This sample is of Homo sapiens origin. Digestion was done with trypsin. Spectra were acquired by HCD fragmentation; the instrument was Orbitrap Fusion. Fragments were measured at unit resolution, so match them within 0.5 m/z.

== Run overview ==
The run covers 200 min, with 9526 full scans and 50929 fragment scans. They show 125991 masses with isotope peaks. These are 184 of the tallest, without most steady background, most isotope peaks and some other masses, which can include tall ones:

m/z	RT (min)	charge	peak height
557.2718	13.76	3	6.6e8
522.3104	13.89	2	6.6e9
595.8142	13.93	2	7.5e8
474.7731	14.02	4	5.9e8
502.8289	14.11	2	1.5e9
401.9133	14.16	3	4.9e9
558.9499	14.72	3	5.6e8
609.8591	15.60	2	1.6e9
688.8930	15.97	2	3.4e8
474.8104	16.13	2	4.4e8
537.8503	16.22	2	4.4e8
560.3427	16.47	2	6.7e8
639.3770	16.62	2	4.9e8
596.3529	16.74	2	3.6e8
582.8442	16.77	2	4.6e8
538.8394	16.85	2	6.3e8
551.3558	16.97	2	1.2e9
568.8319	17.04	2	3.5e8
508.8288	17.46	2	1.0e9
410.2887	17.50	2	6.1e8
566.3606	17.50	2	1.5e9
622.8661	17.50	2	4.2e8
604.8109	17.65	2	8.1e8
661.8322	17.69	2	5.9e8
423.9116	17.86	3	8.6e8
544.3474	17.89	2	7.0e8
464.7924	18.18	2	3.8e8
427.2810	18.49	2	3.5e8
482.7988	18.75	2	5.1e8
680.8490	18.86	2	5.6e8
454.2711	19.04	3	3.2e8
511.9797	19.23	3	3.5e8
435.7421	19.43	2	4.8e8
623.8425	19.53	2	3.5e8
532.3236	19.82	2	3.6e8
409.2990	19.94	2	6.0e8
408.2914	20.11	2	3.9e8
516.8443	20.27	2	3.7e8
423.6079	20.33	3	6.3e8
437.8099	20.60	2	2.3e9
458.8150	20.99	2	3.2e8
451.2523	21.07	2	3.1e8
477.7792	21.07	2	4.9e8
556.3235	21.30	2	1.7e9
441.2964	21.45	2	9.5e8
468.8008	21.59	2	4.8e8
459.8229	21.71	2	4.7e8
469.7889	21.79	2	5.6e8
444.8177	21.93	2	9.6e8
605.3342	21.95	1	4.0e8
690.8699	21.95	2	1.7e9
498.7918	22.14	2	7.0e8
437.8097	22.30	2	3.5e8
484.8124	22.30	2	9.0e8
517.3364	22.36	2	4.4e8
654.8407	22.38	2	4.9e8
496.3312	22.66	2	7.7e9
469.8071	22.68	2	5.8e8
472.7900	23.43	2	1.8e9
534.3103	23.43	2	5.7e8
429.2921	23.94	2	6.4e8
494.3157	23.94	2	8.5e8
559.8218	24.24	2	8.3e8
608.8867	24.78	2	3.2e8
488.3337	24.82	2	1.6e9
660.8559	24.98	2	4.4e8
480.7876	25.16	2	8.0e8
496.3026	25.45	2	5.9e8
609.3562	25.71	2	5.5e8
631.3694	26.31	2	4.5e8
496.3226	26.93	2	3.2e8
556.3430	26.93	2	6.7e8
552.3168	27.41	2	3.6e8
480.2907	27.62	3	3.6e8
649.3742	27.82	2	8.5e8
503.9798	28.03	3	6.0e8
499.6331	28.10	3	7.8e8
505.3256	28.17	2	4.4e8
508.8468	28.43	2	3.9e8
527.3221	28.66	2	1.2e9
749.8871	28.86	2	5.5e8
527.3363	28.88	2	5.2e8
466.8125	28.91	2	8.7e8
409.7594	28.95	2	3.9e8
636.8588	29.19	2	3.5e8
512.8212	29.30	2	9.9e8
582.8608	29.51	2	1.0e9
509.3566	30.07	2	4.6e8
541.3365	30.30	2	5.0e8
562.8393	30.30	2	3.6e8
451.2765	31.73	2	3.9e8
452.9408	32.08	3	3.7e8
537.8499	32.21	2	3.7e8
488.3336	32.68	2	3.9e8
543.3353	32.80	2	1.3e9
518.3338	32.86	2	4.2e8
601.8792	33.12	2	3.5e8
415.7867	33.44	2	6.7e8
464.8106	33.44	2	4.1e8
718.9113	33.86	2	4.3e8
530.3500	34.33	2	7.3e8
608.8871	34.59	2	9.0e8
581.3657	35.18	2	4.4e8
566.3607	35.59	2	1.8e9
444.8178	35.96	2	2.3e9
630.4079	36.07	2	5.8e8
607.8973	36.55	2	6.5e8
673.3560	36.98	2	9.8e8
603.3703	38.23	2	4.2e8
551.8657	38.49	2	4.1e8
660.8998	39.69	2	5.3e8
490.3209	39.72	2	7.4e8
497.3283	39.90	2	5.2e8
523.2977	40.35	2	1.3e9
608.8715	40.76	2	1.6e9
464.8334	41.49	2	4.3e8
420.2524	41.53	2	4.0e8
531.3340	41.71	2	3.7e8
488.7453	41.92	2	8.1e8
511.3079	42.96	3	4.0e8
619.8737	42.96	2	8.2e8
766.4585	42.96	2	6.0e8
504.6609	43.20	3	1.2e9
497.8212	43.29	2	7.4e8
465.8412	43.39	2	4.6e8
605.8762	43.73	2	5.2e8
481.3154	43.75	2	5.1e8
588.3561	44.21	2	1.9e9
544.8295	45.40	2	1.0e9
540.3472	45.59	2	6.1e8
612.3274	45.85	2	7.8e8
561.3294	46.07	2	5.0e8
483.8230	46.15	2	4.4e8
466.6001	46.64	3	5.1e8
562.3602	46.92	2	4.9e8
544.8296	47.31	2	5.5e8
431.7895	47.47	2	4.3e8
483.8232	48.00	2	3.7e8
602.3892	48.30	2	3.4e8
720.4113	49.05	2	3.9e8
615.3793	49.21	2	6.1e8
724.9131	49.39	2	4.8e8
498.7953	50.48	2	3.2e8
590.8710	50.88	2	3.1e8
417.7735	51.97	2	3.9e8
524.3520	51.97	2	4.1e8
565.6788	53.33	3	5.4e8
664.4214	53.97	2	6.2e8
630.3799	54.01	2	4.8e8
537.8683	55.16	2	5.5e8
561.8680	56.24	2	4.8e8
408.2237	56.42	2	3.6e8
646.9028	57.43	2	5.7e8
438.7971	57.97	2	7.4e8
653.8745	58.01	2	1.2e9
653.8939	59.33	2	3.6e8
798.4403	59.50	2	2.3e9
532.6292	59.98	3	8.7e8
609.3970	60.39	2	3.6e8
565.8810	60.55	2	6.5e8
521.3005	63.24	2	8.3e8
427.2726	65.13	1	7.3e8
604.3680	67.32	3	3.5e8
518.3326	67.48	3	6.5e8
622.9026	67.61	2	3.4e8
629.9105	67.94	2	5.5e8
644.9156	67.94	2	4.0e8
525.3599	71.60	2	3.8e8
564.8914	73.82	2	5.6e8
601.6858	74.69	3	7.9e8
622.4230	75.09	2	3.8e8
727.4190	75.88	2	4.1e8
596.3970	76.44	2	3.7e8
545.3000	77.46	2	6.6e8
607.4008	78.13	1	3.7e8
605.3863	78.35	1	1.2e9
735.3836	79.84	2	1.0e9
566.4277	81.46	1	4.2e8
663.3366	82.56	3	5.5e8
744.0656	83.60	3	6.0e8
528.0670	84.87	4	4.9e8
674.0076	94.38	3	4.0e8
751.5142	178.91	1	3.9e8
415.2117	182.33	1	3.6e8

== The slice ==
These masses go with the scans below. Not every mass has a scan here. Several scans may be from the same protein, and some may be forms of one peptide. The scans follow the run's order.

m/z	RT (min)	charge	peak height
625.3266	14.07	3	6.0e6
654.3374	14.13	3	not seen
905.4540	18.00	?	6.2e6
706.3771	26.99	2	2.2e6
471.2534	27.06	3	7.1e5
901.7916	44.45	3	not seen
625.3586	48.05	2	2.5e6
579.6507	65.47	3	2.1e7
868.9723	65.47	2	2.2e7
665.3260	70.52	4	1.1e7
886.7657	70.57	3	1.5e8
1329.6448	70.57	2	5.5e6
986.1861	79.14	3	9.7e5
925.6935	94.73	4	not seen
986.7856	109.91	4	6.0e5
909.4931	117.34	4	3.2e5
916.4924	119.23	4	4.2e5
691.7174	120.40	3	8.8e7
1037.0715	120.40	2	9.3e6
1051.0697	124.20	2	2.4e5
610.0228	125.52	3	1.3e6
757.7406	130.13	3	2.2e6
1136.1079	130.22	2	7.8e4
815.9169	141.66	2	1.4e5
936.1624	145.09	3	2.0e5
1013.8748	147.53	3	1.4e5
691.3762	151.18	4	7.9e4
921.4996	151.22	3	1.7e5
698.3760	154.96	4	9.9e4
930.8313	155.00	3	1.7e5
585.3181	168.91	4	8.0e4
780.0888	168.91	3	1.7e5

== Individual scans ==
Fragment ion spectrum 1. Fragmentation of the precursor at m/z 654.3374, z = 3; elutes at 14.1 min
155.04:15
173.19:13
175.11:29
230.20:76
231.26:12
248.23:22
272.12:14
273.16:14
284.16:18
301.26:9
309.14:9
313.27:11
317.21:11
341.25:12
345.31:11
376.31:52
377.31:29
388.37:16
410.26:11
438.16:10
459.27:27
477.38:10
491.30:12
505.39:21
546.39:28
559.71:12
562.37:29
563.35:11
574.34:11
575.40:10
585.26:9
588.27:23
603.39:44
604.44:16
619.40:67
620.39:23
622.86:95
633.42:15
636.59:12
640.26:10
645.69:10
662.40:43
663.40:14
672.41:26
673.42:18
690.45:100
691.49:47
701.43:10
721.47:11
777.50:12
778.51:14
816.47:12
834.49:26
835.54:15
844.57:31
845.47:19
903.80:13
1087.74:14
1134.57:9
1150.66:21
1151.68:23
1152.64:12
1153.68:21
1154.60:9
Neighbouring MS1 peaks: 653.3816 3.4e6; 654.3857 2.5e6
What each peak is: y1 +K[TMT6plex] = 376.31, y2 +E = 505.39, y3 +G = 562.37, y4 +G = 619.40, y6 +SA = 777.50, y7 +G = 834.49, b1 +[TMT6plex]-S = 317.21, b2 +A = 388.37, b3 +A = 459.27, b3^2+ = 230.20, b4 +S = 546.39, b5 +G = 603.39, b8 +SPG = 844.57, a6 = 662.40, y12^2+ or b13^2+ = 636.59, y5 or b6 = 690.45, y7-H2O or a8 = 816.47, y3 13C = 563.35, b5 13C = 604.44, y4 13C = 620.39, y7 13C = 835.54, b8 13C = 845.47
Candidate peptides: {"[TMT6plex]-SAASGSPGPGEGSAGGEK[TMT6plex]": "98%"}
Protein: Transcription intermediary factor 1-beta (TRIM28, Q13263)

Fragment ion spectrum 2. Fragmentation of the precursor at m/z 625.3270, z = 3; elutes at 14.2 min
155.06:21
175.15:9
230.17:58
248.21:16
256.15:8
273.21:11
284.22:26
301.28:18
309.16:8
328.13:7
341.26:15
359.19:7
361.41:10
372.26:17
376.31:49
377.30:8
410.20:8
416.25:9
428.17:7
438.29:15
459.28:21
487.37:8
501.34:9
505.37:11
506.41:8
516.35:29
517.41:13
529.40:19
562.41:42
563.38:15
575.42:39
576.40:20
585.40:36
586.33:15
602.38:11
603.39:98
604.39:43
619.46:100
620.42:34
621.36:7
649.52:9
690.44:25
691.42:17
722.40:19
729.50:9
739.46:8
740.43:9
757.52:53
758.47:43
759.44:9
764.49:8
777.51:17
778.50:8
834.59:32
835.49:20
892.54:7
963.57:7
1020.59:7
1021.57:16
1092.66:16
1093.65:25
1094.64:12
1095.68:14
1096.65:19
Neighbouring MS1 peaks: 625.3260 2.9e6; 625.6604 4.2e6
Relative to scan 1, the neutral mass is about 87.03 Da lighter. Shared peaks include that scan's y1, y2, y3, y4, y6 and y7. Moved by the same mass: scan 1's b2 to 301.28 (b1 here), b3 to 372.26 (b2 here), b4 to 459.28 (b3 here), b5 to 516.35 (b4 here), b8 to 757.52 (b7 here).
What each peak is: y1 +K[TMT6plex] = 376.31, y2 +E = 505.37, y3 +G = 562.41, y4 +G = 619.46, y5 +A = 690.44, y6 +S = 777.51, y7 +G = 834.59, y8 +E = 963.57, y9 +G = 1020.59, b1 +[TMT6plex]-A = 301.28, b2 +A = 372.26, b3 +S = 459.28, b3^2+ = 230.17, b4 +G = 516.35, b5 +S = 603.39, b7 +PG = 757.52, b8^2+ +P = 428.17, y1-NH3 = 359.19, y2-H2O = 487.37, y4-NH3 = 602.38, b5-H2O = 585.40, b7-H2O = 739.46, a5 = 575.42, a7 = 729.50, y1 13C = 377.30, b4 13C = 517.41, y3 13C = 563.38, b5-H2O 13C = 586.33, b5 13C = 604.39, y4 13C = 620.42, y6 13C = 778.50, y7 13C = 835.49
Candidate peptides: {"[TMT6plex]-AASGSPGPGEGSAGGEK[TMT6plex]": "99%"}
Protein: Transcription intermediary factor 1-beta (TRIM28, Q13263)

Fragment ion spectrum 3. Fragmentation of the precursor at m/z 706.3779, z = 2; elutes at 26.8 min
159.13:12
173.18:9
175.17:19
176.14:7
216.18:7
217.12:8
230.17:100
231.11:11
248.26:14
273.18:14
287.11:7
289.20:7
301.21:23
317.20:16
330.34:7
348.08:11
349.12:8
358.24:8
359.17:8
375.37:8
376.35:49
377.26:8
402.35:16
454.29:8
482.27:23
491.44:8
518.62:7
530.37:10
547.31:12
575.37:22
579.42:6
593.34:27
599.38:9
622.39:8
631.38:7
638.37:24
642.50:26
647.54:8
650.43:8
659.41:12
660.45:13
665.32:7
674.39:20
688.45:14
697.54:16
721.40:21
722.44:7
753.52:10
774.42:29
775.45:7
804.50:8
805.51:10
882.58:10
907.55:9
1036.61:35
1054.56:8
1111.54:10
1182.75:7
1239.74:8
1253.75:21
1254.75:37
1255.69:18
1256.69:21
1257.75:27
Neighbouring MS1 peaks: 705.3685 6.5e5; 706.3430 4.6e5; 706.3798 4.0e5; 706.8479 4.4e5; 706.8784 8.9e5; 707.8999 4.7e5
What each peak is: y1 +K[TMT6plex] = 376.35, y2 +D = 491.44, y3 +F = 638.37, y4 +D = 753.52, y5 +E = 882.58, y7 +TQ = 1111.54, b1 +[TMT6plex]-A = 301.21, b2 +T = 402.35, b3 +Q = 530.37, b4 +E = 659.41, b5 +D = 774.42, b7 +FD = 1036.61, y1-H2O = 358.24, a1 = 273.18, a4 = 631.38, prec-H2O^2+ = 697.54, b5 13C = 775.45
Candidate peptides: {"[TMT6plex]-ATQEDFDK[TMT6plex]": "99%"}
Protein: Engulfment and cell motility protein 3 (ELMO3, Q96BJ8)

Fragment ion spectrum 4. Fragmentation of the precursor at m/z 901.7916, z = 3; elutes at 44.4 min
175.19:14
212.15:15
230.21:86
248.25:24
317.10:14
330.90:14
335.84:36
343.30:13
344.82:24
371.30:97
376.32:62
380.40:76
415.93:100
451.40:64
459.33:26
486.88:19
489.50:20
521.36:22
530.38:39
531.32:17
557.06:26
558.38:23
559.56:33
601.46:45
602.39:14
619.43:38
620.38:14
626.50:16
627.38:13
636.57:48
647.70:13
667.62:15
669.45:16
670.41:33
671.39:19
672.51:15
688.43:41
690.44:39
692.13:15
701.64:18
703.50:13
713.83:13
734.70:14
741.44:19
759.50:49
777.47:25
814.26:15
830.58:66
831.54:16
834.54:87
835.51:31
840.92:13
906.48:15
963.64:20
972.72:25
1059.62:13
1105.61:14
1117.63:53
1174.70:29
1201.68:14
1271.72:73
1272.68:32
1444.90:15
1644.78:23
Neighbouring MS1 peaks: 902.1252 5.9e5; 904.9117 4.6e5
Relative to scan 1, this peptide measures about 742.36 Da heavier. Recurring here: scan 1's b3, b3^2+, y1, y4, y6 and y7. Shifted by that mass: scan 1's b1 to 1059.62 (b11 here).
What each peak is: y1 +K[TMT6plex] = 376.32, y4 +GGE = 619.43, y5 +A = 690.44, y6 +S = 777.47, y7 +G = 834.54, y8 +E = 963.64, y10 +PG = 1117.63, y10^2+ = 559.56, y11 +G = 1174.70, y12 +P = 1271.72, y12^2+ = 636.57, y17 = 1644.78, b3 +[TMT6plex]-SAA = 459.33, b3^2+ = 230.21, b4 +A = 530.38, b5 +A = 601.46, b6 +S = 688.43, b6^2+ = 344.82, b7 +A = 759.50, b7^2+ = 380.40, b8 +A = 830.58, b8^2+ = 415.93, b9^2+ +A = 451.40, b10^2+ +A = 486.88, b11 +S = 1059.62, b13 +AA = 1201.68, b6-H2O = 670.41, b7-H2O = 741.44, b4 13C = 531.32, y4 13C = 620.38, b6-H2O 13C = 671.39, b8 13C = 831.54, y7 13C = 835.51, y12 13C = 1272.68
Candidate peptides: {"[TMT6plex]-SAAAASAAAASAASGSPGPGEGSAGGEK[TMT6plex]": "99%"}
Protein: Transcription intermediary factor 1-beta (TRIM28, Q13263)

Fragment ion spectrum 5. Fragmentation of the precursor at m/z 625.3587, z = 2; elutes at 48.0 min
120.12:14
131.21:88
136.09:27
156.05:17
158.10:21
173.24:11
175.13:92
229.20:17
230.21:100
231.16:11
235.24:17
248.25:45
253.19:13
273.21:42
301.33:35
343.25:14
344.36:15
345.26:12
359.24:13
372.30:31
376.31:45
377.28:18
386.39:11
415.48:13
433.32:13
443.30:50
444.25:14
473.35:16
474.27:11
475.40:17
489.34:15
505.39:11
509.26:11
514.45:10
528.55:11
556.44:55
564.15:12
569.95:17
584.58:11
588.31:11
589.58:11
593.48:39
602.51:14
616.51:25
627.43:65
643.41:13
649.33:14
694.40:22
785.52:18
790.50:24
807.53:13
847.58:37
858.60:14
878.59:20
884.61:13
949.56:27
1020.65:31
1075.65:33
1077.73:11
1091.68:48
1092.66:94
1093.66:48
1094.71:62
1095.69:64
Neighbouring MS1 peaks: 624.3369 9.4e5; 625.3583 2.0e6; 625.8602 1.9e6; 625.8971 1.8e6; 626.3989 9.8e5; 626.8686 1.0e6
What each peak is: y1 +R = 175.13, y6 = 694.40, y7 +I = 807.53, y8 +A = 878.59, y9 +A = 949.56, y9^2+ = 475.40, b1 +[TMT6plex]-A = 301.33, b2 +A = 372.30, b3 +A = 443.30, b4 +I = 556.44, b5 +A = 627.43, b6 +Y = 790.50, b7 +G = 847.58, b9 +LD = 1075.65, y1-NH3 = 158.10, a1 = 273.21, a2 = 344.36, prec-H2O^2+ = 616.51, immonium Y = 136.09, b3 13C = 444.25
Candidate peptides: {"[TMT6plex]-AAAIAYGLDR": "99%"}
Protein: Heat shock 70 kDa protein 1A (HSPA1A, P0DMV8) (or a close relative)

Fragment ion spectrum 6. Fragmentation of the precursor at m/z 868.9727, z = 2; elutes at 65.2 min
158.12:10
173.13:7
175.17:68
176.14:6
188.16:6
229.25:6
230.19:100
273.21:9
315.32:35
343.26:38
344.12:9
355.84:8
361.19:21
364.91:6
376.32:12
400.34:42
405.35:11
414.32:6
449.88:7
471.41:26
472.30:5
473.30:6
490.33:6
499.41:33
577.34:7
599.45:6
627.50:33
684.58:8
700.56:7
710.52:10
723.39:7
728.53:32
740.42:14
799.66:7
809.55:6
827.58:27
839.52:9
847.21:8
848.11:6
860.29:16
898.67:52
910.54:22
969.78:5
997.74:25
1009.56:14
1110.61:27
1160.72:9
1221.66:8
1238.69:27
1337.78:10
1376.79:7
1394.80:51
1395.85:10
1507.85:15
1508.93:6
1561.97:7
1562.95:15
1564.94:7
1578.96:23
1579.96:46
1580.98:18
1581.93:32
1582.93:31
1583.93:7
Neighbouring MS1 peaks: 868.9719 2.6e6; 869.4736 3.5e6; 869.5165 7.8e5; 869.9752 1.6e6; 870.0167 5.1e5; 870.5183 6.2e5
What each peak is: y1 +R = 175.17, y3 +AD = 361.19, y4 +E = 490.33, y5 +S = 577.34, y6 +Y = 740.42, y7 +V = 839.52, y8 +A = 910.54, y9 +V = 1009.56, y10 +T = 1110.61, y11 +Q = 1238.69, y12 +V = 1337.78, y13 +G = 1394.80, b1 +[TMT6plex]-L = 343.26, b2 +G = 400.34, b3 +V = 499.41, b4 +Q = 627.50, b5 +T = 728.53, b6 +V = 827.58, b7 +A = 898.67, b8 +V = 997.74, b9 +Y = 1160.72, b13 = 1562.95, y1-NH3 = 158.12, y2-NH3 = 273.21, y4-NH3 = 473.30, y6-NH3 = 723.39, y11-NH3 = 1221.66, b5-H2O = 710.52, b6-H2O = 809.55, a1 = 315.32, a3 = 471.41, a4 = 599.45, a5 = 700.56, a6 = 799.66, a8 = 969.78, prec-H2O^2+ = 860.29, y13 13C = 1395.85
Candidate peptides: {"[TMT6plex]-LGVQTVAVYSEADR": "99%"}
Protein: Methylcrotonoyl-CoA carboxylase subunit alpha, mitochondrial (MCCC1, Q96RQ3)

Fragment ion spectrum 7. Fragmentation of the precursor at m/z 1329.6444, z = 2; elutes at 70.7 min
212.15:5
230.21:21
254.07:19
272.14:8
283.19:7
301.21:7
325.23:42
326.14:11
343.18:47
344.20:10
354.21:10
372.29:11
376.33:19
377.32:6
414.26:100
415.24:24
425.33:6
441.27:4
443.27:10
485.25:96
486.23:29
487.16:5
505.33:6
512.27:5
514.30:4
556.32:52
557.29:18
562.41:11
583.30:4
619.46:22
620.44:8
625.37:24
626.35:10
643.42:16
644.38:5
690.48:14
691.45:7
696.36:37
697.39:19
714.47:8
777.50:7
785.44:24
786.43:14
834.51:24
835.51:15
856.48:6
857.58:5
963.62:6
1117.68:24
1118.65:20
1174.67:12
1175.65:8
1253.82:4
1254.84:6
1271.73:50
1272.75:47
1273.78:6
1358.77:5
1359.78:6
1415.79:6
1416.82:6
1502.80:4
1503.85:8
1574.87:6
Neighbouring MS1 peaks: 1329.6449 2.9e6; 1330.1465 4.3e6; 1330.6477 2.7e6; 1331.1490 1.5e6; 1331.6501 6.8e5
Against scan 4, the neutral mass is about 45.08 Da lighter. The peaks in common include that scan's y4, y5, y6, y7, y8, y10, y11 and y12. Shifted by that mass: that scan's b3 to 414.26 (b5 here), b4 to 485.25 (b6 here), b5 to 556.32 (b7 here), b6 to 643.42 (b8 here), b7 to 714.47 (b9 here).
What each peak is: y1 +K[TMT6plex] = 376.33, y2 +E = 505.33, y3 +G = 562.41, y4 +G = 619.46, y5 +A = 690.48, y6 +S = 777.50, y7 +G = 834.51, y8 +E = 963.62, y10 +PG = 1117.68, y11 +G = 1174.67, y12 +P = 1271.73, y13 +S = 1358.77, y14 +G = 1415.79, y15 +S = 1502.80, b3 +[Acetyl]-AAS = 272.14, b4 +A = 343.18, b5 +A = 414.26, b6 +A = 485.25, b7 +A = 556.32, b8 +S = 643.42, b9 +A = 714.47, b10 +A = 785.44, b11 +A = 856.48, y12-H2O = 1253.82, b3-H2O = 254.07, b4-H2O = 325.23, b8-H2O = 625.37, b9-H2O = 696.36, a18 = 1359.78, y1 13C = 377.32, b5 13C = 415.24, b6 13C = 486.23, b7 13C = 557.29, y4 13C = 620.44, b8-H2O 13C = 626.35, b8 13C = 644.38, y5 13C = 691.45, b9-H2O 13C = 697.39, b10 13C = 786.43, y7 13C = 835.51, y10 13C = 1118.65, y11 13C = 1175.65, y12 13C = 1272.75, y14 13C = 1416.82
Candidate peptides: {"[Acetyl]-AASAAAASAAAASAASGSPGPGEGSAGGEK[TMT6plex]": "99%"}
Protein: Transcription intermediary factor 1-beta (TRIM28, Q13263)

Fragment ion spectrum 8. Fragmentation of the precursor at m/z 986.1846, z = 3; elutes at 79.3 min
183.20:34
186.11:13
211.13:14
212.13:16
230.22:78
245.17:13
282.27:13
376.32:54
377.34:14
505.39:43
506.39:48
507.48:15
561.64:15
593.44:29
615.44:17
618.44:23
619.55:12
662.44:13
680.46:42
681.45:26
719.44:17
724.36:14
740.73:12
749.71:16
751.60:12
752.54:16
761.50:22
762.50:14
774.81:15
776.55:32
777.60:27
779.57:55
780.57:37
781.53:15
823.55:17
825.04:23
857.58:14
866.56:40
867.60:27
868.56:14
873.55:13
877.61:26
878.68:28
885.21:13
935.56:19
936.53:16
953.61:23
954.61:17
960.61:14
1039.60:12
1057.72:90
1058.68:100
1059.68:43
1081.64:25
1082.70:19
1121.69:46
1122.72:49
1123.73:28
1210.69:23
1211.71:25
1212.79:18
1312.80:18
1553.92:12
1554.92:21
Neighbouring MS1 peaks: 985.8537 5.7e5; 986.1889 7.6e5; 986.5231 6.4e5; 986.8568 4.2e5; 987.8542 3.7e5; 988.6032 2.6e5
What each peak is: y1 +K[TMT6plex] = 376.32, y2 +E = 505.39, y3 +I = 618.44, y4 +T = 719.44, y5 +G = 776.55, y6 +T = 877.61, y8 +PM[Oxidation] = 1121.69, y8^2+ = 561.64, b2 +[TMT6plex]-YL = 506.39, b3 +S = 593.44, b4 +S = 680.46, b5 +V = 779.57, b6 +S = 866.56, b7 +S = 953.61, b8 +Q = 1081.64, b9 +E = 1210.69, b13 = 1553.92, b4-H2O = 662.44, b5-H2O = 761.50, b7-H2O = 935.56, y15^2+ or b15-H2O^2+ = 873.55, y1 13C = 377.34, b2 13C = 507.48, y3 13C = 619.55, b6 13C = 867.60, b7 13C = 954.61, b8 13C = 1082.70
Candidate peptides: {"[TMT6plex]-YLSSVSSQETQGGPLAPM[Oxidation]TGTIEK[TMT6plex] as its M+1 isotope": "90%"}
Protein: Methylcrotonoyl-CoA carboxylase subunit alpha, mitochondrial (MCCC1, Q96RQ3)

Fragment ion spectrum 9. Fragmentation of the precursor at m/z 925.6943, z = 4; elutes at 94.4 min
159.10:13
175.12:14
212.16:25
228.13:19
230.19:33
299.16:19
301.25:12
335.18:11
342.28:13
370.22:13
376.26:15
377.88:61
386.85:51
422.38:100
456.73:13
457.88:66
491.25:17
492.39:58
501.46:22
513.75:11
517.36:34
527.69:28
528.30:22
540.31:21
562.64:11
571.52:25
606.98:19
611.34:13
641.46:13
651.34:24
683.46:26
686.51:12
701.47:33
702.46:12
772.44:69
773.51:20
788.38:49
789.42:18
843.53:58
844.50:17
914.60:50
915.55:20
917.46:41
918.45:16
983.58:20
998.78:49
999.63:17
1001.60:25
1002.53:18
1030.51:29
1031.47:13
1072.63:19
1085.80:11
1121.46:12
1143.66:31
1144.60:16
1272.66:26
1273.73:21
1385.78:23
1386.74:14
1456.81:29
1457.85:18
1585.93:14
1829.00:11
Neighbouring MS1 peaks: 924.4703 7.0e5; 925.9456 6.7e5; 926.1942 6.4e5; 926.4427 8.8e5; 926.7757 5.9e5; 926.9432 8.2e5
What each peak is: y1 +R = 175.12, y2 +C[Carbamidomethyl] = 335.18, y4 +GV = 491.25, y5 +C[Carbamidomethyl] = 651.34, y6 +H = 788.38, y7 +E = 917.46, y8 +L = 1030.51, y9 +L = 1143.66, y10 +E = 1272.66, y11 +L = 1385.78, y12 +A = 1456.81, y13 +E = 1585.93, y19^2+ = 998.78, y22^2+ +ASS = 1121.46, b3 +[TMT6plex]-ST[Formyl]A = 517.36, b5 +PS = 701.47, b6 +A = 772.44, b6^2+ = 386.85, b7 +A = 843.53, b7^2+ = 422.38, b8 +A = 914.60, b8^2+ = 457.88, b9 +S = 1001.60, b9^2+ = 501.46, b10 +A = 1072.63, b5-H2O = 683.46, b9-H2O = 983.58, y21^2+ or y35^3+ = 1085.80, b5 13C = 702.46, b6 13C = 773.51, y6 13C = 789.42, b7 13C = 844.50, b8 13C = 915.55, y7 13C = 918.45, b9 13C = 1002.53, y8 13C = 1031.47, y9 13C = 1144.60, y10 13C = 1273.73, y11 13C = 1386.74, y12 13C = 1457.85
Candidate peptides: {"[TMT6plex]-ST[Formyl]APSAAASASASAAASSPAGGGAEALELLEHC[Carbamidomethyl]GVC[Carbamidomethyl]R": "55%", "[TMT6plex]-S[Formyl]TAPSAAASASASAAASSPAGGGAEALELLEHC[Carbamidomethyl]GVC[Carbamidomethyl]R": "25%", "[TMT6plex]-STAPS[Formyl]AAASASASAAASSPAGGGAEALELLEHC[Carbamidomethyl]GVC[Carbamidomethyl]R": "5%"}
The fragments leave the site open.
Protein: Transcription intermediary factor 1-beta (TRIM28, Q13263)

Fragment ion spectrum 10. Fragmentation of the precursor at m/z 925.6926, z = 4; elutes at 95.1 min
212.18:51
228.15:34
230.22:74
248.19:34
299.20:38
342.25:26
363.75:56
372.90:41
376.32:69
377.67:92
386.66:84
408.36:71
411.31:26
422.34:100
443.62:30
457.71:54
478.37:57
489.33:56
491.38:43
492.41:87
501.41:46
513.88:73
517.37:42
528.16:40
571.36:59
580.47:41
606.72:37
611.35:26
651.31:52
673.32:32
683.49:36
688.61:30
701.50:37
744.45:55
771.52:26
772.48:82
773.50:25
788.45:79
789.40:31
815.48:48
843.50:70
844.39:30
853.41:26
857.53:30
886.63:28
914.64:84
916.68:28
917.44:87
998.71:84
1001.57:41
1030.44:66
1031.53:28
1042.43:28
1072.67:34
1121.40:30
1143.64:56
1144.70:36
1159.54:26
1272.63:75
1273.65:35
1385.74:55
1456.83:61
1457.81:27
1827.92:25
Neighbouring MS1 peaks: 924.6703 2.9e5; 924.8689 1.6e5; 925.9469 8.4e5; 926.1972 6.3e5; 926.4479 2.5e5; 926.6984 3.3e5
What each peak is: y4 = 491.38, y5 +C[Carbamidomethyl] = 651.31, y6 +H = 788.45, y7 +E = 917.44, y8 +L = 1030.44, y9 +L = 1143.64, y10 +E = 1272.63, y11 +L = 1385.74, y15^2+ = 857.53, y17 +GG = 1827.92, y19^2+ +PA = 998.71, y20^2+ +S = 1042.43, y22^2+ +AS = 1121.40, b3 +[TMT6plex]-STA = 489.33, b5 +PS[Formyl] = 701.50, b6 +A = 772.48, b7 +A = 843.50, b9 +AS = 1001.57, b10 +A = 1072.67, b11 +S = 1159.54, b18^2+ = 853.41, y23^3+ or y6-NH3 = 771.52, b8 or y17^2+ = 914.64, y12 or b31^2+ = 1456.83, b6 13C = 773.50, y6 13C = 789.40, b7 13C = 844.39, y8 13C = 1031.53, y9 13C = 1144.70, y10 13C = 1273.65
Candidate peptides: {"[TMT6plex]-STAPS[Formyl]AAASASASAAASSPAGGGAEALELLEHC[Carbamidomethyl]GVC[Carbamidomethyl]R": "35%", "[TMT6plex]-S[Formyl]TAPSAAASASASAAASSPAGGGAEALELLEHC[Carbamidomethyl]GVC[Carbamidomethyl]R": "20%", "[TMT6plex]-STAPSAAAS[Formyl]ASASAAASSPAGGGAEALELLEHC[Carbamidomethyl]GVC[Carbamidomethyl]R": "20%", "[TMT6plex]-ST[Formyl]APSAAASASASAAASSPAGGGAEALELLEHC[Carbamidomethyl]GVC[Carbamidomethyl]R": "15%", "something unlisted": "10%"}
The fragments leave the site open.
Protein: Transcription intermediary factor 1-beta (TRIM28, Q13263)

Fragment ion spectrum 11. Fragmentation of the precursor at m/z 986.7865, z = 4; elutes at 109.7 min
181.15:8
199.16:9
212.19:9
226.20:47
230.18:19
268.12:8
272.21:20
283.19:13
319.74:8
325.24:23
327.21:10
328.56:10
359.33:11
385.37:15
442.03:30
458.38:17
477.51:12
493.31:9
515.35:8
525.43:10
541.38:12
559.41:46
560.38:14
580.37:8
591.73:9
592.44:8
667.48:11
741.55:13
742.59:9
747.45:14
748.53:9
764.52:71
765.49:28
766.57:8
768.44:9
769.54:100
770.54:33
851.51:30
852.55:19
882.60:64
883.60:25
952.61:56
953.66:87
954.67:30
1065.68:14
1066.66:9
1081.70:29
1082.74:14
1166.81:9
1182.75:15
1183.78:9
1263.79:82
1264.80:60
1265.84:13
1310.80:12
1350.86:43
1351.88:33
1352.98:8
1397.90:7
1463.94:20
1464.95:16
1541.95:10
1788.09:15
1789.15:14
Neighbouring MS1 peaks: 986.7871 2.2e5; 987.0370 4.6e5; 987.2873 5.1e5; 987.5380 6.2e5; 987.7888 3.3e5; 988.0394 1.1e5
What each peak is: y2 +PR = 272.21, y3 +L = 385.37, y6 +PNA = 667.48, y7 +P = 764.52, y8 +S = 851.51, y9 +T = 952.61, y10 +I = 1065.68, y11 +T = 1166.81, y12 +P = 1263.79, y13 +S = 1350.86, y14 +L = 1463.94, y17 +PQV = 1788.09, b1 +[TMT6plex]-E = 359.33, b2 +V = 458.38, b3 +T = 559.41, b5 +PI = 769.54, b6 +L = 882.60, b6^2+ = 442.03, b7 +A = 953.66, b8 +Q = 1081.70, b9 +T = 1182.75, b10 +Q = 1310.80, b11 +S = 1397.90, b13 +SG = 1541.95, y7-NH3 = 747.45, a5 = 741.55, b3-H2O or b8^2+ = 541.38, b3 13C = 560.38, y7-NH3 13C = 748.53, y7 13C = 765.49, b5 13C = 770.54, y8 13C = 852.55, b6 13C = 883.60, b7 13C = 954.67, y10 13C = 1066.66, b8 13C = 1082.74, b9 13C = 1183.78, y12 13C = 1264.80, y13 13C = 1351.88, y14 13C = 1464.95, y17 13C = 1789.15
Candidate peptides: {"[TMT6plex]-EVTPILAQTQSSGPQTSTTPQVLSPTITSPPNALPR": "99%"}
Protein: Cell division cycle protein 27 homolog (CDC27, P30260)

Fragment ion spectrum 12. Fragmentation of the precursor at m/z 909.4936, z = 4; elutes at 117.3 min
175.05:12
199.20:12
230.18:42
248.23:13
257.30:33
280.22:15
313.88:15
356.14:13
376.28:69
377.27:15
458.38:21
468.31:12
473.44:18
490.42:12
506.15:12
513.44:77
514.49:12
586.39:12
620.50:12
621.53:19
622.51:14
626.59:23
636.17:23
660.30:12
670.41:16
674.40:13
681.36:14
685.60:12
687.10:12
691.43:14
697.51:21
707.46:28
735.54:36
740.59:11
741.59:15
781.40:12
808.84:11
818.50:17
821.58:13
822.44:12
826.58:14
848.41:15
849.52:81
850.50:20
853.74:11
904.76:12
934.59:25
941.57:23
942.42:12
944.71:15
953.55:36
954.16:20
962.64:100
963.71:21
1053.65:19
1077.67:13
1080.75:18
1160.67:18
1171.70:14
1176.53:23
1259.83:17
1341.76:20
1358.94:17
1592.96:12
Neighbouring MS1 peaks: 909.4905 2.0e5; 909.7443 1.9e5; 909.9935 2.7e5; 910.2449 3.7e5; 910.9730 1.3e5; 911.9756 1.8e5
What each peak is: y1 +K[TMT6plex] = 376.28, y2 +H = 513.44, y2^2+ = 257.30, y3 +I = 626.59, y3^2+ = 313.88, y4 +A = 697.51, y5 +E = 826.58, y6 +D = 941.57, y8 +TE = 1171.70, y8^2+ = 586.39, y10 +GL = 1341.76, y16^2+ = 953.55, y16^3+ = 636.17, b2 +[TMT6plex]-LD = 458.38, b3 +Y = 621.53, b4 +N = 735.54, b5 +N = 849.52, b8 +IPT = 1160.67, b9 +V = 1259.83, b10 +V = 1358.94, b12 +FS = 1592.96, b20^2+ = 1176.53, y7-NH3 = 1053.65, a4 = 707.46, a6 = 934.59, y16-H2O^2+ or b6-H2O = 944.71, b6 or b15^2+ = 962.64, y1 13C = 377.27, y2 13C = 514.49, b5 13C = 850.50, y6 13C = 942.42
Candidate peptides: {"[TMT6plex]-LDYNNIPTVVFSHPPIGTVGLTEDEAIHK[TMT6plex]": "99%"}
Protein: Glutathione reductase, mitochondrial (GSR, P00390)

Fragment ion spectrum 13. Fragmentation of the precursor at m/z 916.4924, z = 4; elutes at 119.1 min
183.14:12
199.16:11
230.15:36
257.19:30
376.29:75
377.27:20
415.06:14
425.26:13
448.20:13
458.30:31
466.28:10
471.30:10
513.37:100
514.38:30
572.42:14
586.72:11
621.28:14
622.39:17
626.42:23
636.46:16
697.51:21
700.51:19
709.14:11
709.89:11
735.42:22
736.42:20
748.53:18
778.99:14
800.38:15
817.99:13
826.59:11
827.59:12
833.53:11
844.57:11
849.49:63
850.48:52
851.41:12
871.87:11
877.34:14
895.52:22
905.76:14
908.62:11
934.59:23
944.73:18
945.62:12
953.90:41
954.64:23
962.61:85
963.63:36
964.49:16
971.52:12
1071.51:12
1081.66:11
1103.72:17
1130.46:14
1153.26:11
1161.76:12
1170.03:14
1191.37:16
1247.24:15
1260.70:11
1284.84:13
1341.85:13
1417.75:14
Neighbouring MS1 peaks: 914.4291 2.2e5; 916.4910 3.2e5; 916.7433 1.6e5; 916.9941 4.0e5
Relative to scan 12, the neutral mass is about 28.00 Da heavier. Shared peaks include scan 12's b5, y1, y2, y2^2+, y3, y4, y5 and y16^2+.
What each peak is: y1 +K[TMT6plex] = 376.29, y2 +H = 513.37, y2^2+ = 257.19, y3 +I = 626.42, y4 +A = 697.51, y5 +E = 826.59, y6^2+ +D = 471.30, y9 +LTE = 1284.84, y16^2+ = 953.90, b2 +[TMT6plex]-LD = 458.30, b3 +Y = 621.28, b4 +N = 735.42, b5 +N = 849.49, b6 +I = 962.61, b19^2+ = 1161.76, a6 = 934.59, y10 or b10-NH3 = 1341.85, y1 13C = 377.27, y2 13C = 514.38, b6 13C = 963.63
Candidate peptides: {"[TMT6plex]-LDYNNIPTVVFS[Formyl]HPPIGTVGLTEDEAIHK[TMT6plex]": "60%", "[TMT6plex]-LDYNNIPT[Formyl]VVFSHPPIGTVGLTEDEAIHK[TMT6plex]": "20%", "something unlisted": "20%"}
The fragments leave the site open.
Protein: Glutathione reductase, mitochondrial (GSR, P00390), if the peptide is right

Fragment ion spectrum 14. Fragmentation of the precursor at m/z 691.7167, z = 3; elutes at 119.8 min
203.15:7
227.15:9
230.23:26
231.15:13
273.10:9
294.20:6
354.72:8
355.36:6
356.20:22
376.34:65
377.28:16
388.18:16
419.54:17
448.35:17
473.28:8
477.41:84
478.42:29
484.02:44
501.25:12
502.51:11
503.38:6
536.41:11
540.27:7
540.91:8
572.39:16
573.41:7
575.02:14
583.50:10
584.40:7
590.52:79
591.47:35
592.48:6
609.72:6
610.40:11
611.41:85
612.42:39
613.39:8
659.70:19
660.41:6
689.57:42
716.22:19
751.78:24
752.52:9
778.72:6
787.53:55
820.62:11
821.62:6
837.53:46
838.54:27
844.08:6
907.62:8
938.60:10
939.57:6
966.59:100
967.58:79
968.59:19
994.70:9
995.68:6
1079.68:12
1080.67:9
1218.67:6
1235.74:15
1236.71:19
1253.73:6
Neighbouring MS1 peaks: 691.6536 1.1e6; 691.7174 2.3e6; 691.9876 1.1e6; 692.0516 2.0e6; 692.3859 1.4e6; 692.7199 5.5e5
What each peak is: y1 +K[TMT6plex] = 376.34, y2 +T = 477.41, y3 +L = 590.52, y4 +V = 689.57, y5 +M = 820.62, y6 +S = 907.62, y7 +S = 994.70, y9 +EI = 1236.71, b2 +[TMT6plex]-AF = 448.35, b3 +Y = 611.41, b5 +PE = 837.53, b5^2+ = 419.54, b6 +E = 966.59, b6^2+ = 484.02, b7 +I = 1079.68, b7^2+ = 540.27, b9 +SS = 1253.73, y3-H2O = 572.39, b8-H2O^2+ = 575.02, b9-H2O = 1235.74, a3 = 583.50, a6 = 938.60, y1 13C = 377.28, y2 13C = 478.42, y3 13C = 591.47, b3 13C = 612.42, y5 13C = 821.62, b5 13C = 838.54, b6 13C = 967.58, y7 13C = 995.68, b7 13C = 1080.67
Candidate peptides: {"[TMT6plex]-AFYPEEISSMVLTK[TMT6plex]": "99%"}
Protein: Heat shock 70 kDa protein 1A (HSPA1A, P0DMV8) (or a close relative)

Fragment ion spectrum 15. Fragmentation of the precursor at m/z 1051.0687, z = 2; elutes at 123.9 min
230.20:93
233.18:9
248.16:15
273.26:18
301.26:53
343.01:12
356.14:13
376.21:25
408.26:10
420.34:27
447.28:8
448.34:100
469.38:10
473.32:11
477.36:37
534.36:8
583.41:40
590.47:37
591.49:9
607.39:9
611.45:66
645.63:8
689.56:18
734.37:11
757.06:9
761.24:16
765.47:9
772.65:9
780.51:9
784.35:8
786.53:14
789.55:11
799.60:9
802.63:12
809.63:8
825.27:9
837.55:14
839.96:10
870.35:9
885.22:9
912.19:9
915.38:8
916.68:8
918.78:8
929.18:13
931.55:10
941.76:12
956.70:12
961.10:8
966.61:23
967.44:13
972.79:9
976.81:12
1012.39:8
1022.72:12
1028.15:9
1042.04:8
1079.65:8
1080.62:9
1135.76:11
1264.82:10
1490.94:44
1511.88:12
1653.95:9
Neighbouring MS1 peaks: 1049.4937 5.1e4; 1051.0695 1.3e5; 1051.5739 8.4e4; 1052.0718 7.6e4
Relative to scan 14, this peptide measures about 27.99 Da heavier. Recurring here: scan 14's b2, b3, b5, b6, b7, y2, y3 and y4. Moved by the same mass: that scan's y7 to 1022.72, y9 to 1264.82.
What each peak is: y2 +TK[TMT6plex] = 477.36, y3 +L = 590.47, y4 +V = 689.56, y7 +SS[Formyl]M = 1022.72, y8 +I = 1135.76, y9 +E = 1264.82, y11 +PE = 1490.94, y12 +Y = 1653.95, b1 +[TMT6plex]-A = 301.26, b2 +F = 448.34, b3 +Y = 611.45, b5 +PE = 837.55, b6 +E = 966.61, b7 +I = 1079.65, b11 = 1511.88, y5-H2O = 802.63, a1 = 273.26, a2 = 420.34, a3 = 583.41, prec-H2O^2+ = 1042.04, y3 13C = 591.49, b6 13C = 967.44
Candidate peptides: {"[TMT6plex]-AFYPEEISS[Formyl]MVLTK[TMT6plex]": "55%", "[TMT6plex]-AFYPEEIS[Formyl]SMVLTK[TMT6plex]": "30%"}
The fragments leave the site open.
Protein: Heat shock 70 kDa protein 1A (HSPA1A, P0DMV8) (or a close relative)

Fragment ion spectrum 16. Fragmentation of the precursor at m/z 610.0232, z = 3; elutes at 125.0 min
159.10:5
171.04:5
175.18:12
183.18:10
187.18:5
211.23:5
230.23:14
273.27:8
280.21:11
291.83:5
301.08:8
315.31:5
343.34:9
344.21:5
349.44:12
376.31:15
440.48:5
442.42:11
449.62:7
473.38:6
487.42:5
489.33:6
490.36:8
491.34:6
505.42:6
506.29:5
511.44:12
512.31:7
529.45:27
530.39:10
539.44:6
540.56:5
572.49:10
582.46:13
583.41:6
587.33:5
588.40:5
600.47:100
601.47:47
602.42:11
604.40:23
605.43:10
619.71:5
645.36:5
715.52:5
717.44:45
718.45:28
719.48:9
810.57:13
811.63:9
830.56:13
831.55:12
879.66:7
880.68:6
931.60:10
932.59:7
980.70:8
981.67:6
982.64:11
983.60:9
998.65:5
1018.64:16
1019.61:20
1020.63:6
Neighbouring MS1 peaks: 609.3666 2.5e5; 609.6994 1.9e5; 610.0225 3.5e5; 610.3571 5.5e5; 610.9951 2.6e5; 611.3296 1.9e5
What each peak is: y1 +R = 175.18, y3 +WE = 490.36, y4 +N = 604.40, y5 +I = 717.44, y6 +I = 830.56, y7 +T = 931.60, y8 +S = 1018.64, b1 +[TMT6plex]-L = 343.34, b2 +V = 442.42, b3 +S = 529.45, b4 +A = 600.47, b5^2+ +P = 349.44, b6 +L = 810.57, b8 +ST = 998.65, y3-NH3 = 473.38, y4-NH3 = 587.33, b3-H2O = 511.44, b4-H2O = 582.46, b7-H2O = 879.66, b7-H2O^2+ = 440.48, b8-H2O = 980.70, a1 = 315.31, a4 = 572.49, immonium W = 159.10, b3 13C = 530.39, b4-H2O 13C = 583.41, b4 13C = 601.47, y4 13C = 605.43, y7 13C = 932.59, b8-H2O 13C = 981.67
Candidate peptides: {"[TMT6plex]-LVSAPLSTIINWER": "99%"}
Protein: Chromodomain-helicase-DNA-binding protein 4 (CHD4, Q14839) (or a close relative)

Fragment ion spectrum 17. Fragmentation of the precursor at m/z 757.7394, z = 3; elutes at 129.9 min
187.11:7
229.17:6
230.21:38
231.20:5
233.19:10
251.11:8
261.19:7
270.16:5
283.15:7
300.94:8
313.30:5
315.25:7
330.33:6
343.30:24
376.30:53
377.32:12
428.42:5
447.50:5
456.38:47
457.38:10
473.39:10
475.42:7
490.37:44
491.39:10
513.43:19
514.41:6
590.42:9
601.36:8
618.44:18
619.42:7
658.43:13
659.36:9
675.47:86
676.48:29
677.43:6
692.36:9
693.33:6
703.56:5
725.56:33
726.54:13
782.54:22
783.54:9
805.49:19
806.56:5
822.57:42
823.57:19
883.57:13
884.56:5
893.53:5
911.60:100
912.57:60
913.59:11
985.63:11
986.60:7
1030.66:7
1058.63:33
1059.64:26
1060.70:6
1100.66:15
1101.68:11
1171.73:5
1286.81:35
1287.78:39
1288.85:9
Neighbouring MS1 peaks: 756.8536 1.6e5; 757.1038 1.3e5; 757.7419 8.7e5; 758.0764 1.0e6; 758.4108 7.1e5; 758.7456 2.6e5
What each peak is: y1 +K[TMT6plex] = 376.30, y2 +N = 490.37, y3 +Q = 618.44, y4 +G = 675.47, y5 +F = 822.57, y6 +Y = 985.63, y7 +D = 1100.66, b1 +[TMT6plex]-L = 343.30, b2 +I = 456.38, b3 +G = 513.43, b6 +PDG = 782.54, b7 +E = 911.60, b8 +F = 1058.63, b9 +L = 1171.73, b10 +D = 1286.81, y2-NH3 = 473.39, y3-NH3 = 601.36, y4-NH3 = 658.43, y5-NH3 = 805.49, b7-H2O = 893.53, a1 = 315.25, a2 = 428.42, a7 = 883.57, b11^2+ or b5 = 725.56, y1 13C = 377.32, b2 13C = 457.38, y2 13C = 491.39, b3 13C = 514.41, y3 13C = 619.42, y4 13C = 676.48, b6 13C = 783.54, y5-NH3 13C = 806.56, y5 13C = 823.57, b7 13C = 912.57, y6 13C = 986.60, b8 13C = 1059.64, y7 13C = 1101.68
Candidate peptides: {"[TMT6plex]-LIGPDGEFLDYFGQNK[TMT6plex]": "99%"}
Protein: Protein SCO1 homolog, mitochondrial (SCO1, O75880)

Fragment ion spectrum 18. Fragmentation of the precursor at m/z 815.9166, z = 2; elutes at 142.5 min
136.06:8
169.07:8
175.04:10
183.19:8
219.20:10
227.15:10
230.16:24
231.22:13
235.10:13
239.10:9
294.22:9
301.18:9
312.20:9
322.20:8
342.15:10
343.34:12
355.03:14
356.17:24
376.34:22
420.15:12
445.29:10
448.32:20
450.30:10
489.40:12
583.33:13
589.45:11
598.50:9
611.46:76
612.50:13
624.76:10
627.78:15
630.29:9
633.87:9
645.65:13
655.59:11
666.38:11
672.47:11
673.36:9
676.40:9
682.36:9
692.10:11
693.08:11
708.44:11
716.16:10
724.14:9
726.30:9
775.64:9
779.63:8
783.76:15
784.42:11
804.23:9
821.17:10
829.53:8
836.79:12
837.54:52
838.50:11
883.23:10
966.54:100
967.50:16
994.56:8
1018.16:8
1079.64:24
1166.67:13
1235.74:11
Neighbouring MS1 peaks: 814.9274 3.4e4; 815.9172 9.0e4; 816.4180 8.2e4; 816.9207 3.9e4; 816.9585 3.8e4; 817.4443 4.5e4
Relative to scan 14, this peptide measures about 442.31 Da lighter. Recurring here: that scan's b2, b3, b5, b6 and b7.
What each peak is: y2 +VL = 231.22, b1 +[TMT6plex]-A = 301.18, b2 +F = 448.32, b3 +Y = 611.46, b4 +P = 708.44, b5 +E = 837.54, b6 +E = 966.54, b7 +I = 1079.64, b8 +S = 1166.67, b9-H2O = 1235.74, a3 = 583.33, immonium Y = 136.06, b3 13C = 612.50, b5 13C = 838.50, b6 13C = 967.50
Candidate peptides: {"[TMT6plex]-AFYPEEISSM[Oxidation]VL": "99%"}
Protein: Heat shock 70 kDa protein 1A (HSPA1A, P0DMV8) (or a close relative)

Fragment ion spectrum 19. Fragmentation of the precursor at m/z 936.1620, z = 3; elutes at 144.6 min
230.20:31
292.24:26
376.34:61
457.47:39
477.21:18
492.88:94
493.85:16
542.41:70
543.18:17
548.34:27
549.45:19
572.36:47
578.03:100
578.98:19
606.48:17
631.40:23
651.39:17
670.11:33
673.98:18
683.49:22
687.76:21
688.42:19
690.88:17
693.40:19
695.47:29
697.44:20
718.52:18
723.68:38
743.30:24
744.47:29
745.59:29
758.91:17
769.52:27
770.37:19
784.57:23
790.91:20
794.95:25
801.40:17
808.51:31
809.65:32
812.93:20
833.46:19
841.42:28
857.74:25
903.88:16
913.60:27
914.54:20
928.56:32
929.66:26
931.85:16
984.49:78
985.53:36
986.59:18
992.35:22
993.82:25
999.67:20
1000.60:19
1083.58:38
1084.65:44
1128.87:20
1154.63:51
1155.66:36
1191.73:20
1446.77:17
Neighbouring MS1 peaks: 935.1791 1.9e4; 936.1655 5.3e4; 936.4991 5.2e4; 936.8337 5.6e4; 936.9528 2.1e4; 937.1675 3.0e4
What each peak is: y1 +K[TMT6plex] = 376.34, y3 +GD = 548.34, y4 +M[Oxidation] = 695.47, y5 +L = 808.51, y9 = 1191.73, b3 +[TMT6plex]-S[Formyl]IN = 572.36, b5 +PD = 784.57, b6 +E = 913.60, b6^2+ = 457.47, b7 +A = 984.49, b7^2+ = 492.88, b8 +V = 1083.58, b8^2+ = 542.41, b9 +A = 1154.63, b9^2+ = 578.03, b11^2+ +YG = 687.76, b12^2+ +A = 723.68, b13^2+ +A = 758.91, b4-H2O = 651.39, b6 13C = 914.54, b7 13C = 985.53, b9 13C = 1155.66
Candidate peptides: {"[TMT6plex]-S[Formyl]INPDEAVAYGAAVQAAILM[Oxidation]GDK[TMT6plex]": "85%", "something unlisted": "15%"}
Protein: Heat shock 70 kDa protein 1A (HSPA1A, P0DMV8) (or a close relative)

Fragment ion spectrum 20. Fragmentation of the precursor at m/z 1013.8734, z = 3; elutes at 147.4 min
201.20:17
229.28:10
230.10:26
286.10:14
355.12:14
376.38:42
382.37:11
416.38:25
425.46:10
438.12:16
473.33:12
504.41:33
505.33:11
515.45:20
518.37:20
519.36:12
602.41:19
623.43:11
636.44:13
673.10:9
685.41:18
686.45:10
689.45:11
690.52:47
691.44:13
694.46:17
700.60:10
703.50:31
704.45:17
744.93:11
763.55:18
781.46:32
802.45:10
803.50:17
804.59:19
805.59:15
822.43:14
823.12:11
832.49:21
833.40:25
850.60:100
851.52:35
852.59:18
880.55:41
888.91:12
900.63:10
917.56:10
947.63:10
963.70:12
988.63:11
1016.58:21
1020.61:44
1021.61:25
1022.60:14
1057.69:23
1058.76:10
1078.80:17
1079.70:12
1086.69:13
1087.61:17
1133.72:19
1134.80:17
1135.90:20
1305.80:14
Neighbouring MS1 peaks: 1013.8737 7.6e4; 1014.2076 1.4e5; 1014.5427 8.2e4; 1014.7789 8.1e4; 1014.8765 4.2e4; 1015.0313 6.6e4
What each peak is: y1 +K[TMT6plex] = 376.38, y2 +Q = 504.41, y3 +W = 690.52, y4 +L = 803.50, y5 +C[Carbamidomethyl] = 963.70, y6 +G = 1020.61, y7 +L = 1133.72, b2 +[TMT6plex]-SV = 416.38, b3 +V = 515.45, b4 +S = 602.41, b5 +T = 703.50, b6 +F = 850.60, b7 +P = 947.63, b8 +M = 1078.80, b5-H2O = 685.41, b6-H2O = 832.49, b11-H2O = 1305.80, y2 13C = 505.33, b5-H2O 13C = 686.45, y3 13C = 691.44, b5 13C = 704.45, b6 13C = 851.52, y6 13C = 1021.61, b8 13C = 1079.70, y7 13C = 1134.80
Candidate peptides: {"[TMT6plex]-SVVSTFPMGSTVLDQQLGC[Carbamidomethyl]LWQK[TMT6plex]": "99%"}
Protein: WD repeat-containing protein 1 (WDR1, O75083)

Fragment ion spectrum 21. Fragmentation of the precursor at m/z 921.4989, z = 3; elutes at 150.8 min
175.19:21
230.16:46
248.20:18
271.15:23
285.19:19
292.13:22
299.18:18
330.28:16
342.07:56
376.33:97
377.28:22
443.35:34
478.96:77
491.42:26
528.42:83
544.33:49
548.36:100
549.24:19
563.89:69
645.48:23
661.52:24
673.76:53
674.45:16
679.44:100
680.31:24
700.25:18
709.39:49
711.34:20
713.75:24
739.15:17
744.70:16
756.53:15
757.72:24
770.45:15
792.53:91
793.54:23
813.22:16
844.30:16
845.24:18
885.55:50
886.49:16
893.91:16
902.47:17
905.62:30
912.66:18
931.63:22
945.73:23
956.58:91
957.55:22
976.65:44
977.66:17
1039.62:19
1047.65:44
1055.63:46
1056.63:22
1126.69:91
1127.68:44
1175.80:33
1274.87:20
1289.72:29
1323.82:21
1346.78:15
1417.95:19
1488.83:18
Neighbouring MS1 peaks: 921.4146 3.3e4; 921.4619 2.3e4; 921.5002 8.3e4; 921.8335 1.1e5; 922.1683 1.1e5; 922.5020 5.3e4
What each peak is: y1 +K[TMT6plex] = 376.33, y2 +D = 491.42, y3 +G = 548.36, y4 +M = 679.44, y5 +L = 792.53, y6 +I = 905.62, y7 +A = 976.65, y8 +A = 1047.65, y9 +Q = 1175.80, y10 +V = 1274.87, b3 +[TMT6plex]-SIN = 544.33, b5 +PD = 756.53, b6 +E = 885.55, b6^2+ = 443.35, b7 +A = 956.58, b7^2+ = 478.96, b8 +V = 1055.63, b9 +A = 1126.69, b9^2+ = 563.89, b10 +Y = 1289.72, b10^2+ = 645.48, b11 +G = 1346.78, b13 +AA = 1488.83, b16^2+ +VQA = 893.91, y4-H2O = 661.52, y11^2+ or b11^2+ = 673.76, b12^2+ or y12^2+ = 709.39, y1 13C = 377.28, y3 13C = 549.24, y4 13C = 680.31, y5 13C = 793.54, b6 13C = 886.49, b7 13C = 957.55, y7 13C = 977.66, b8 13C = 1056.63, b9 13C = 1127.68
Candidate peptides: {"[TMT6plex]-SINPDEAVAYGAAVQAAILMGDK[TMT6plex]": "99%"}
Protein: Heat shock 70 kDa protein 1A (HSPA1A, P0DMV8) (or a close relative)

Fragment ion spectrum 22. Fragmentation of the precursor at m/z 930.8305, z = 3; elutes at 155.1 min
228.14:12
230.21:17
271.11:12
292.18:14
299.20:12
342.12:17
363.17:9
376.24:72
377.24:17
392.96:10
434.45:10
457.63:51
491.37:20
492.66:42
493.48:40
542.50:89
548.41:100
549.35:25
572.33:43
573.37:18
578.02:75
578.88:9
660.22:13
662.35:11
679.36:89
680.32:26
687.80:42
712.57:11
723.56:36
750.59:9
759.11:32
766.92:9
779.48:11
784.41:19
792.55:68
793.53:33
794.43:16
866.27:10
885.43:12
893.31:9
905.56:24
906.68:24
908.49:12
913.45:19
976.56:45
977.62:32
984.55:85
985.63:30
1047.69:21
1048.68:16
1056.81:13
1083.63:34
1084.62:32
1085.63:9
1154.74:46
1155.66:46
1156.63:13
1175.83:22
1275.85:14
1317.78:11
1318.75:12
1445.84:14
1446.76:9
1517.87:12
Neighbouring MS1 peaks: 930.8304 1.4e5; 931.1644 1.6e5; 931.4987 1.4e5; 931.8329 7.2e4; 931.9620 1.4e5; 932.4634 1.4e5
Against scan 19, the neutral mass is about 15.99 Da lighter. Shared peaks include that scan's b8^2+, b9, b9^2+, b11^2+, b12^2+, b13^2+, y1 and y3. Shifted by that mass: scan 19's y4 to 679.36, y5 to 792.55, y9 to 1175.83.
What each peak is: y1 +K[TMT6plex] = 376.24, y2 +D = 491.37, y3 +G = 548.41, y4 +M = 679.36, y5 +L = 792.55, y6 +I = 905.56, y7 +A = 976.56, y8 +A = 1047.69, y9 +Q = 1175.83, b3 +[TMT6plex]-S[Formyl]IN = 572.33, b5 +PD = 784.41, b6 +E = 913.45, b7 +A = 984.55, b8 +V = 1083.63, b8^2+ = 542.50, b9 +A = 1154.74, b9^2+ = 578.02, b10 +Y = 1317.78, b11^2+ +G = 687.80, b12 +A = 1445.84, b12^2+ = 723.56, b13^2+ +A = 759.11, b19^2+ = 1056.81, y4-NH3 = 662.35, a6 = 885.43, y1 13C = 377.24, y3 13C = 549.35, b3 13C = 573.37, y4 13C = 680.32, y5 13C = 793.53, y7 13C = 977.62, b7 13C = 985.63, y8 13C = 1048.68, b12 13C = 1446.76
Candidate peptides: {"[TMT6plex]-S[Formyl]INPDEAVAYGAAVQAAILMGDK[TMT6plex]": "85%", "something unlisted": "15%"}
Protein: Heat shock 70 kDa protein 1A (HSPA1A, P0DMV8) (or a close relative)

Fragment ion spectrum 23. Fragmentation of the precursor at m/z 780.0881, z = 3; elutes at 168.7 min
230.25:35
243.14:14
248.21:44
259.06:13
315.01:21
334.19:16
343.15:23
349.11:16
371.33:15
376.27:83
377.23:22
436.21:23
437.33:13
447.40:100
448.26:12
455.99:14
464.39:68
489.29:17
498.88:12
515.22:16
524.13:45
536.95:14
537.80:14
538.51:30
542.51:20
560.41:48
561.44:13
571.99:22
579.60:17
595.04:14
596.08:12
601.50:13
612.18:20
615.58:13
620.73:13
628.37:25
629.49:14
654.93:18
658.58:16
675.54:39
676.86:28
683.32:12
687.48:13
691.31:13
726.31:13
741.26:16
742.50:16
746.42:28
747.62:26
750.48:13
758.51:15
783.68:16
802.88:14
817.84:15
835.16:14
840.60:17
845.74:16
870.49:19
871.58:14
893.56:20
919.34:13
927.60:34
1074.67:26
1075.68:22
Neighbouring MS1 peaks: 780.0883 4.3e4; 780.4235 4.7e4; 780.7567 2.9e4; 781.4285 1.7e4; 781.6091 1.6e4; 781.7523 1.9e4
What each peak is: y1 +K[TMT6plex] = 376.27, y2 +A = 447.40, y3 +I = 560.41, y4 +D = 675.54, y5 +A = 746.42, y6 +F = 893.56, b3 +[TMT6plex]-FHN = 628.37, b4^2+ +L = 371.33, b5 +E = 870.49, b6 +G = 927.60, b6^2+ = 464.39, b7 +F = 1074.67, b7^2+ = 537.80, y2 13C = 448.26, y3 13C = 561.44, b5 13C = 871.58, b7 13C = 1075.68
Candidate peptides: {"[TMT6plex]-FHNLEGFLEEFADIAK[TMT6plex]": "99%"}
Protein: Chromodomain-helicase-DNA-binding protein 4 (CHD4, Q14839)

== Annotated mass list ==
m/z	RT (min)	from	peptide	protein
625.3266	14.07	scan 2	[TMT6plex]-AASGSPGPGEGSAGGEK[TMT6plex]	TRIM28
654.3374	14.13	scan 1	[TMT6plex]-SAASGSPGPGEGSAGGEK[TMT6plex]	TRIM28
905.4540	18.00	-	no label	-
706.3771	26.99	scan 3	[TMT6plex]-ATQEDFDK[TMT6plex]	ELMO3
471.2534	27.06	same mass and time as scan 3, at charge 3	[TMT6plex]-ATQEDFDK[TMT6plex]	ELMO3
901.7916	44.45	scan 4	[TMT6plex]-SAAAASAAAASAASGSPGPGEGSAGGEK[TMT6plex]	TRIM28
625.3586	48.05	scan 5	[TMT6plex]-AAAIAYGLDR	HSPA1A (or a close relative)
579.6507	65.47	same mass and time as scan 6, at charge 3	[TMT6plex]-LGVQTVAVYSEADR	MCCC1
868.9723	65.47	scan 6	[TMT6plex]-LGVQTVAVYSEADR	MCCC1
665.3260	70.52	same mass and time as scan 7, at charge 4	[Acetyl]-AASAAAASAAAASAASGSPGPGEGSAGGEK[TMT6plex]	TRIM28
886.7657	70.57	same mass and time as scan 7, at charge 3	[Acetyl]-AASAAAASAAAASAASGSPGPGEGSAGGEK[TMT6plex]	TRIM28
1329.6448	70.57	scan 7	[Acetyl]-AASAAAASAAAASAASGSPGPGEGSAGGEK[TMT6plex]	TRIM28
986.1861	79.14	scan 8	[TMT6plex]-YLSSVSSQETQGGPLAPM[Oxidation]TGTIEK[TMT6plex] as its M+1 isotope	MCCC1
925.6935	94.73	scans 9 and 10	[TMT6plex]-ST[Formyl]APSAAASASASAAASSPAGGGAEALELLEHC[Carbamidomethyl]GVC[Carbamidomethyl]R (site uncertain)	TRIM28
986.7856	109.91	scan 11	[TMT6plex]-EVTPILAQTQSSGPQTSTTPQVLSPTITSPPNALPR	CDC27
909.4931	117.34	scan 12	[TMT6plex]-LDYNNIPTVVFSHPPIGTVGLTEDEAIHK[TMT6plex]	GSR
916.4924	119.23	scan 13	[TMT6plex]-LDYNNIPTVVFS[Formyl]HPPIGTVGLTEDEAIHK[TMT6plex] (uncertain)	GSR, if the peptide is right
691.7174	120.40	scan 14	[TMT6plex]-AFYPEEISSMVLTK[TMT6plex]	HSPA1A (or a close relative)
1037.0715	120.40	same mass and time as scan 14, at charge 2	[TMT6plex]-AFYPEEISSMVLTK[TMT6plex]	HSPA1A (or a close relative)
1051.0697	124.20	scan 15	[TMT6plex]-AFYPEEISS[Formyl]MVLTK[TMT6plex] (site uncertain)	HSPA1A (or a close relative)
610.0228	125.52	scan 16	[TMT6plex]-LVSAPLSTIINWER	CHD4 (or a close relative)
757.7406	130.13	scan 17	[TMT6plex]-LIGPDGEFLDYFGQNK[TMT6plex]	SCO1
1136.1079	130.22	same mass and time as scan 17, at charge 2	[TMT6plex]-LIGPDGEFLDYFGQNK[TMT6plex]	SCO1
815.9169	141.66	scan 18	[TMT6plex]-AFYPEEISSM[Oxidation]VL	HSPA1A (or a close relative)
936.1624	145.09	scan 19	[TMT6plex]-S[Formyl]INPDEAVAYGAAVQAAILM[Oxidation]GDK[TMT6plex]	HSPA1A (or a close relative)
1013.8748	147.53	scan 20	[TMT6plex]-SVVSTFPMGSTVLDQQLGC[Carbamidomethyl]LWQK[TMT6plex]	WDR1
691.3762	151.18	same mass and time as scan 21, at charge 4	[TMT6plex]-SINPDEAVAYGAAVQAAILMGDK[TMT6plex]	HSPA1A (or a close relative)
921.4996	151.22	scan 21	[TMT6plex]-SINPDEAVAYGAAVQAAILMGDK[TMT6plex]	HSPA1A (or a close relative)
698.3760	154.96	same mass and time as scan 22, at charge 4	[TMT6plex]-S[Formyl]INPDEAVAYGAAVQAAILMGDK[TMT6plex]	HSPA1A (or a close relative)
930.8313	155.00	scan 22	[TMT6plex]-S[Formyl]INPDEAVAYGAAVQAAILMGDK[TMT6plex]	HSPA1A (or a close relative)
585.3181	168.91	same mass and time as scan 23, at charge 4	[TMT6plex]-FHNLEGFLEEFADIAK[TMT6plex]	CHD4
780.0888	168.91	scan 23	[TMT6plex]-FHNLEGFLEEFADIAK[TMT6plex]	CHD4

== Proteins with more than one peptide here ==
- Scans 1, 2, 4, 7, 9 and 10: 5 peptides of Transcription intermediary factor 1-beta (TRIM28, Q13263). These scans cover residues 2-31 and 33-69 of its 835 residues.
- Scans 5, 14, 15, 18, 19, 21 and 22: 4 peptides of Heat shock 70 kDa protein 1A (HSPA1A, P0DMV8). These scans cover residues 113-126, 178-187 and 362-384 of its 641 residues. Each could also come from a close relative.
- Scans 6 and 8: 2 peptides of Methylcrotonoyl-CoA carboxylase subunit alpha, mitochondrial (MCCC1, Q96RQ3). These scans cover residues 71-84 and 636-659 of its 725 residues.
- Scans 16 and 23: 2 peptides of Chromodomain-helicase-DNA-binding protein 4 (CHD4, Q14839). These scans cover residues 779-792 and 924-939 of its 1912 residues. 1 of the peptides could also come from a close relative.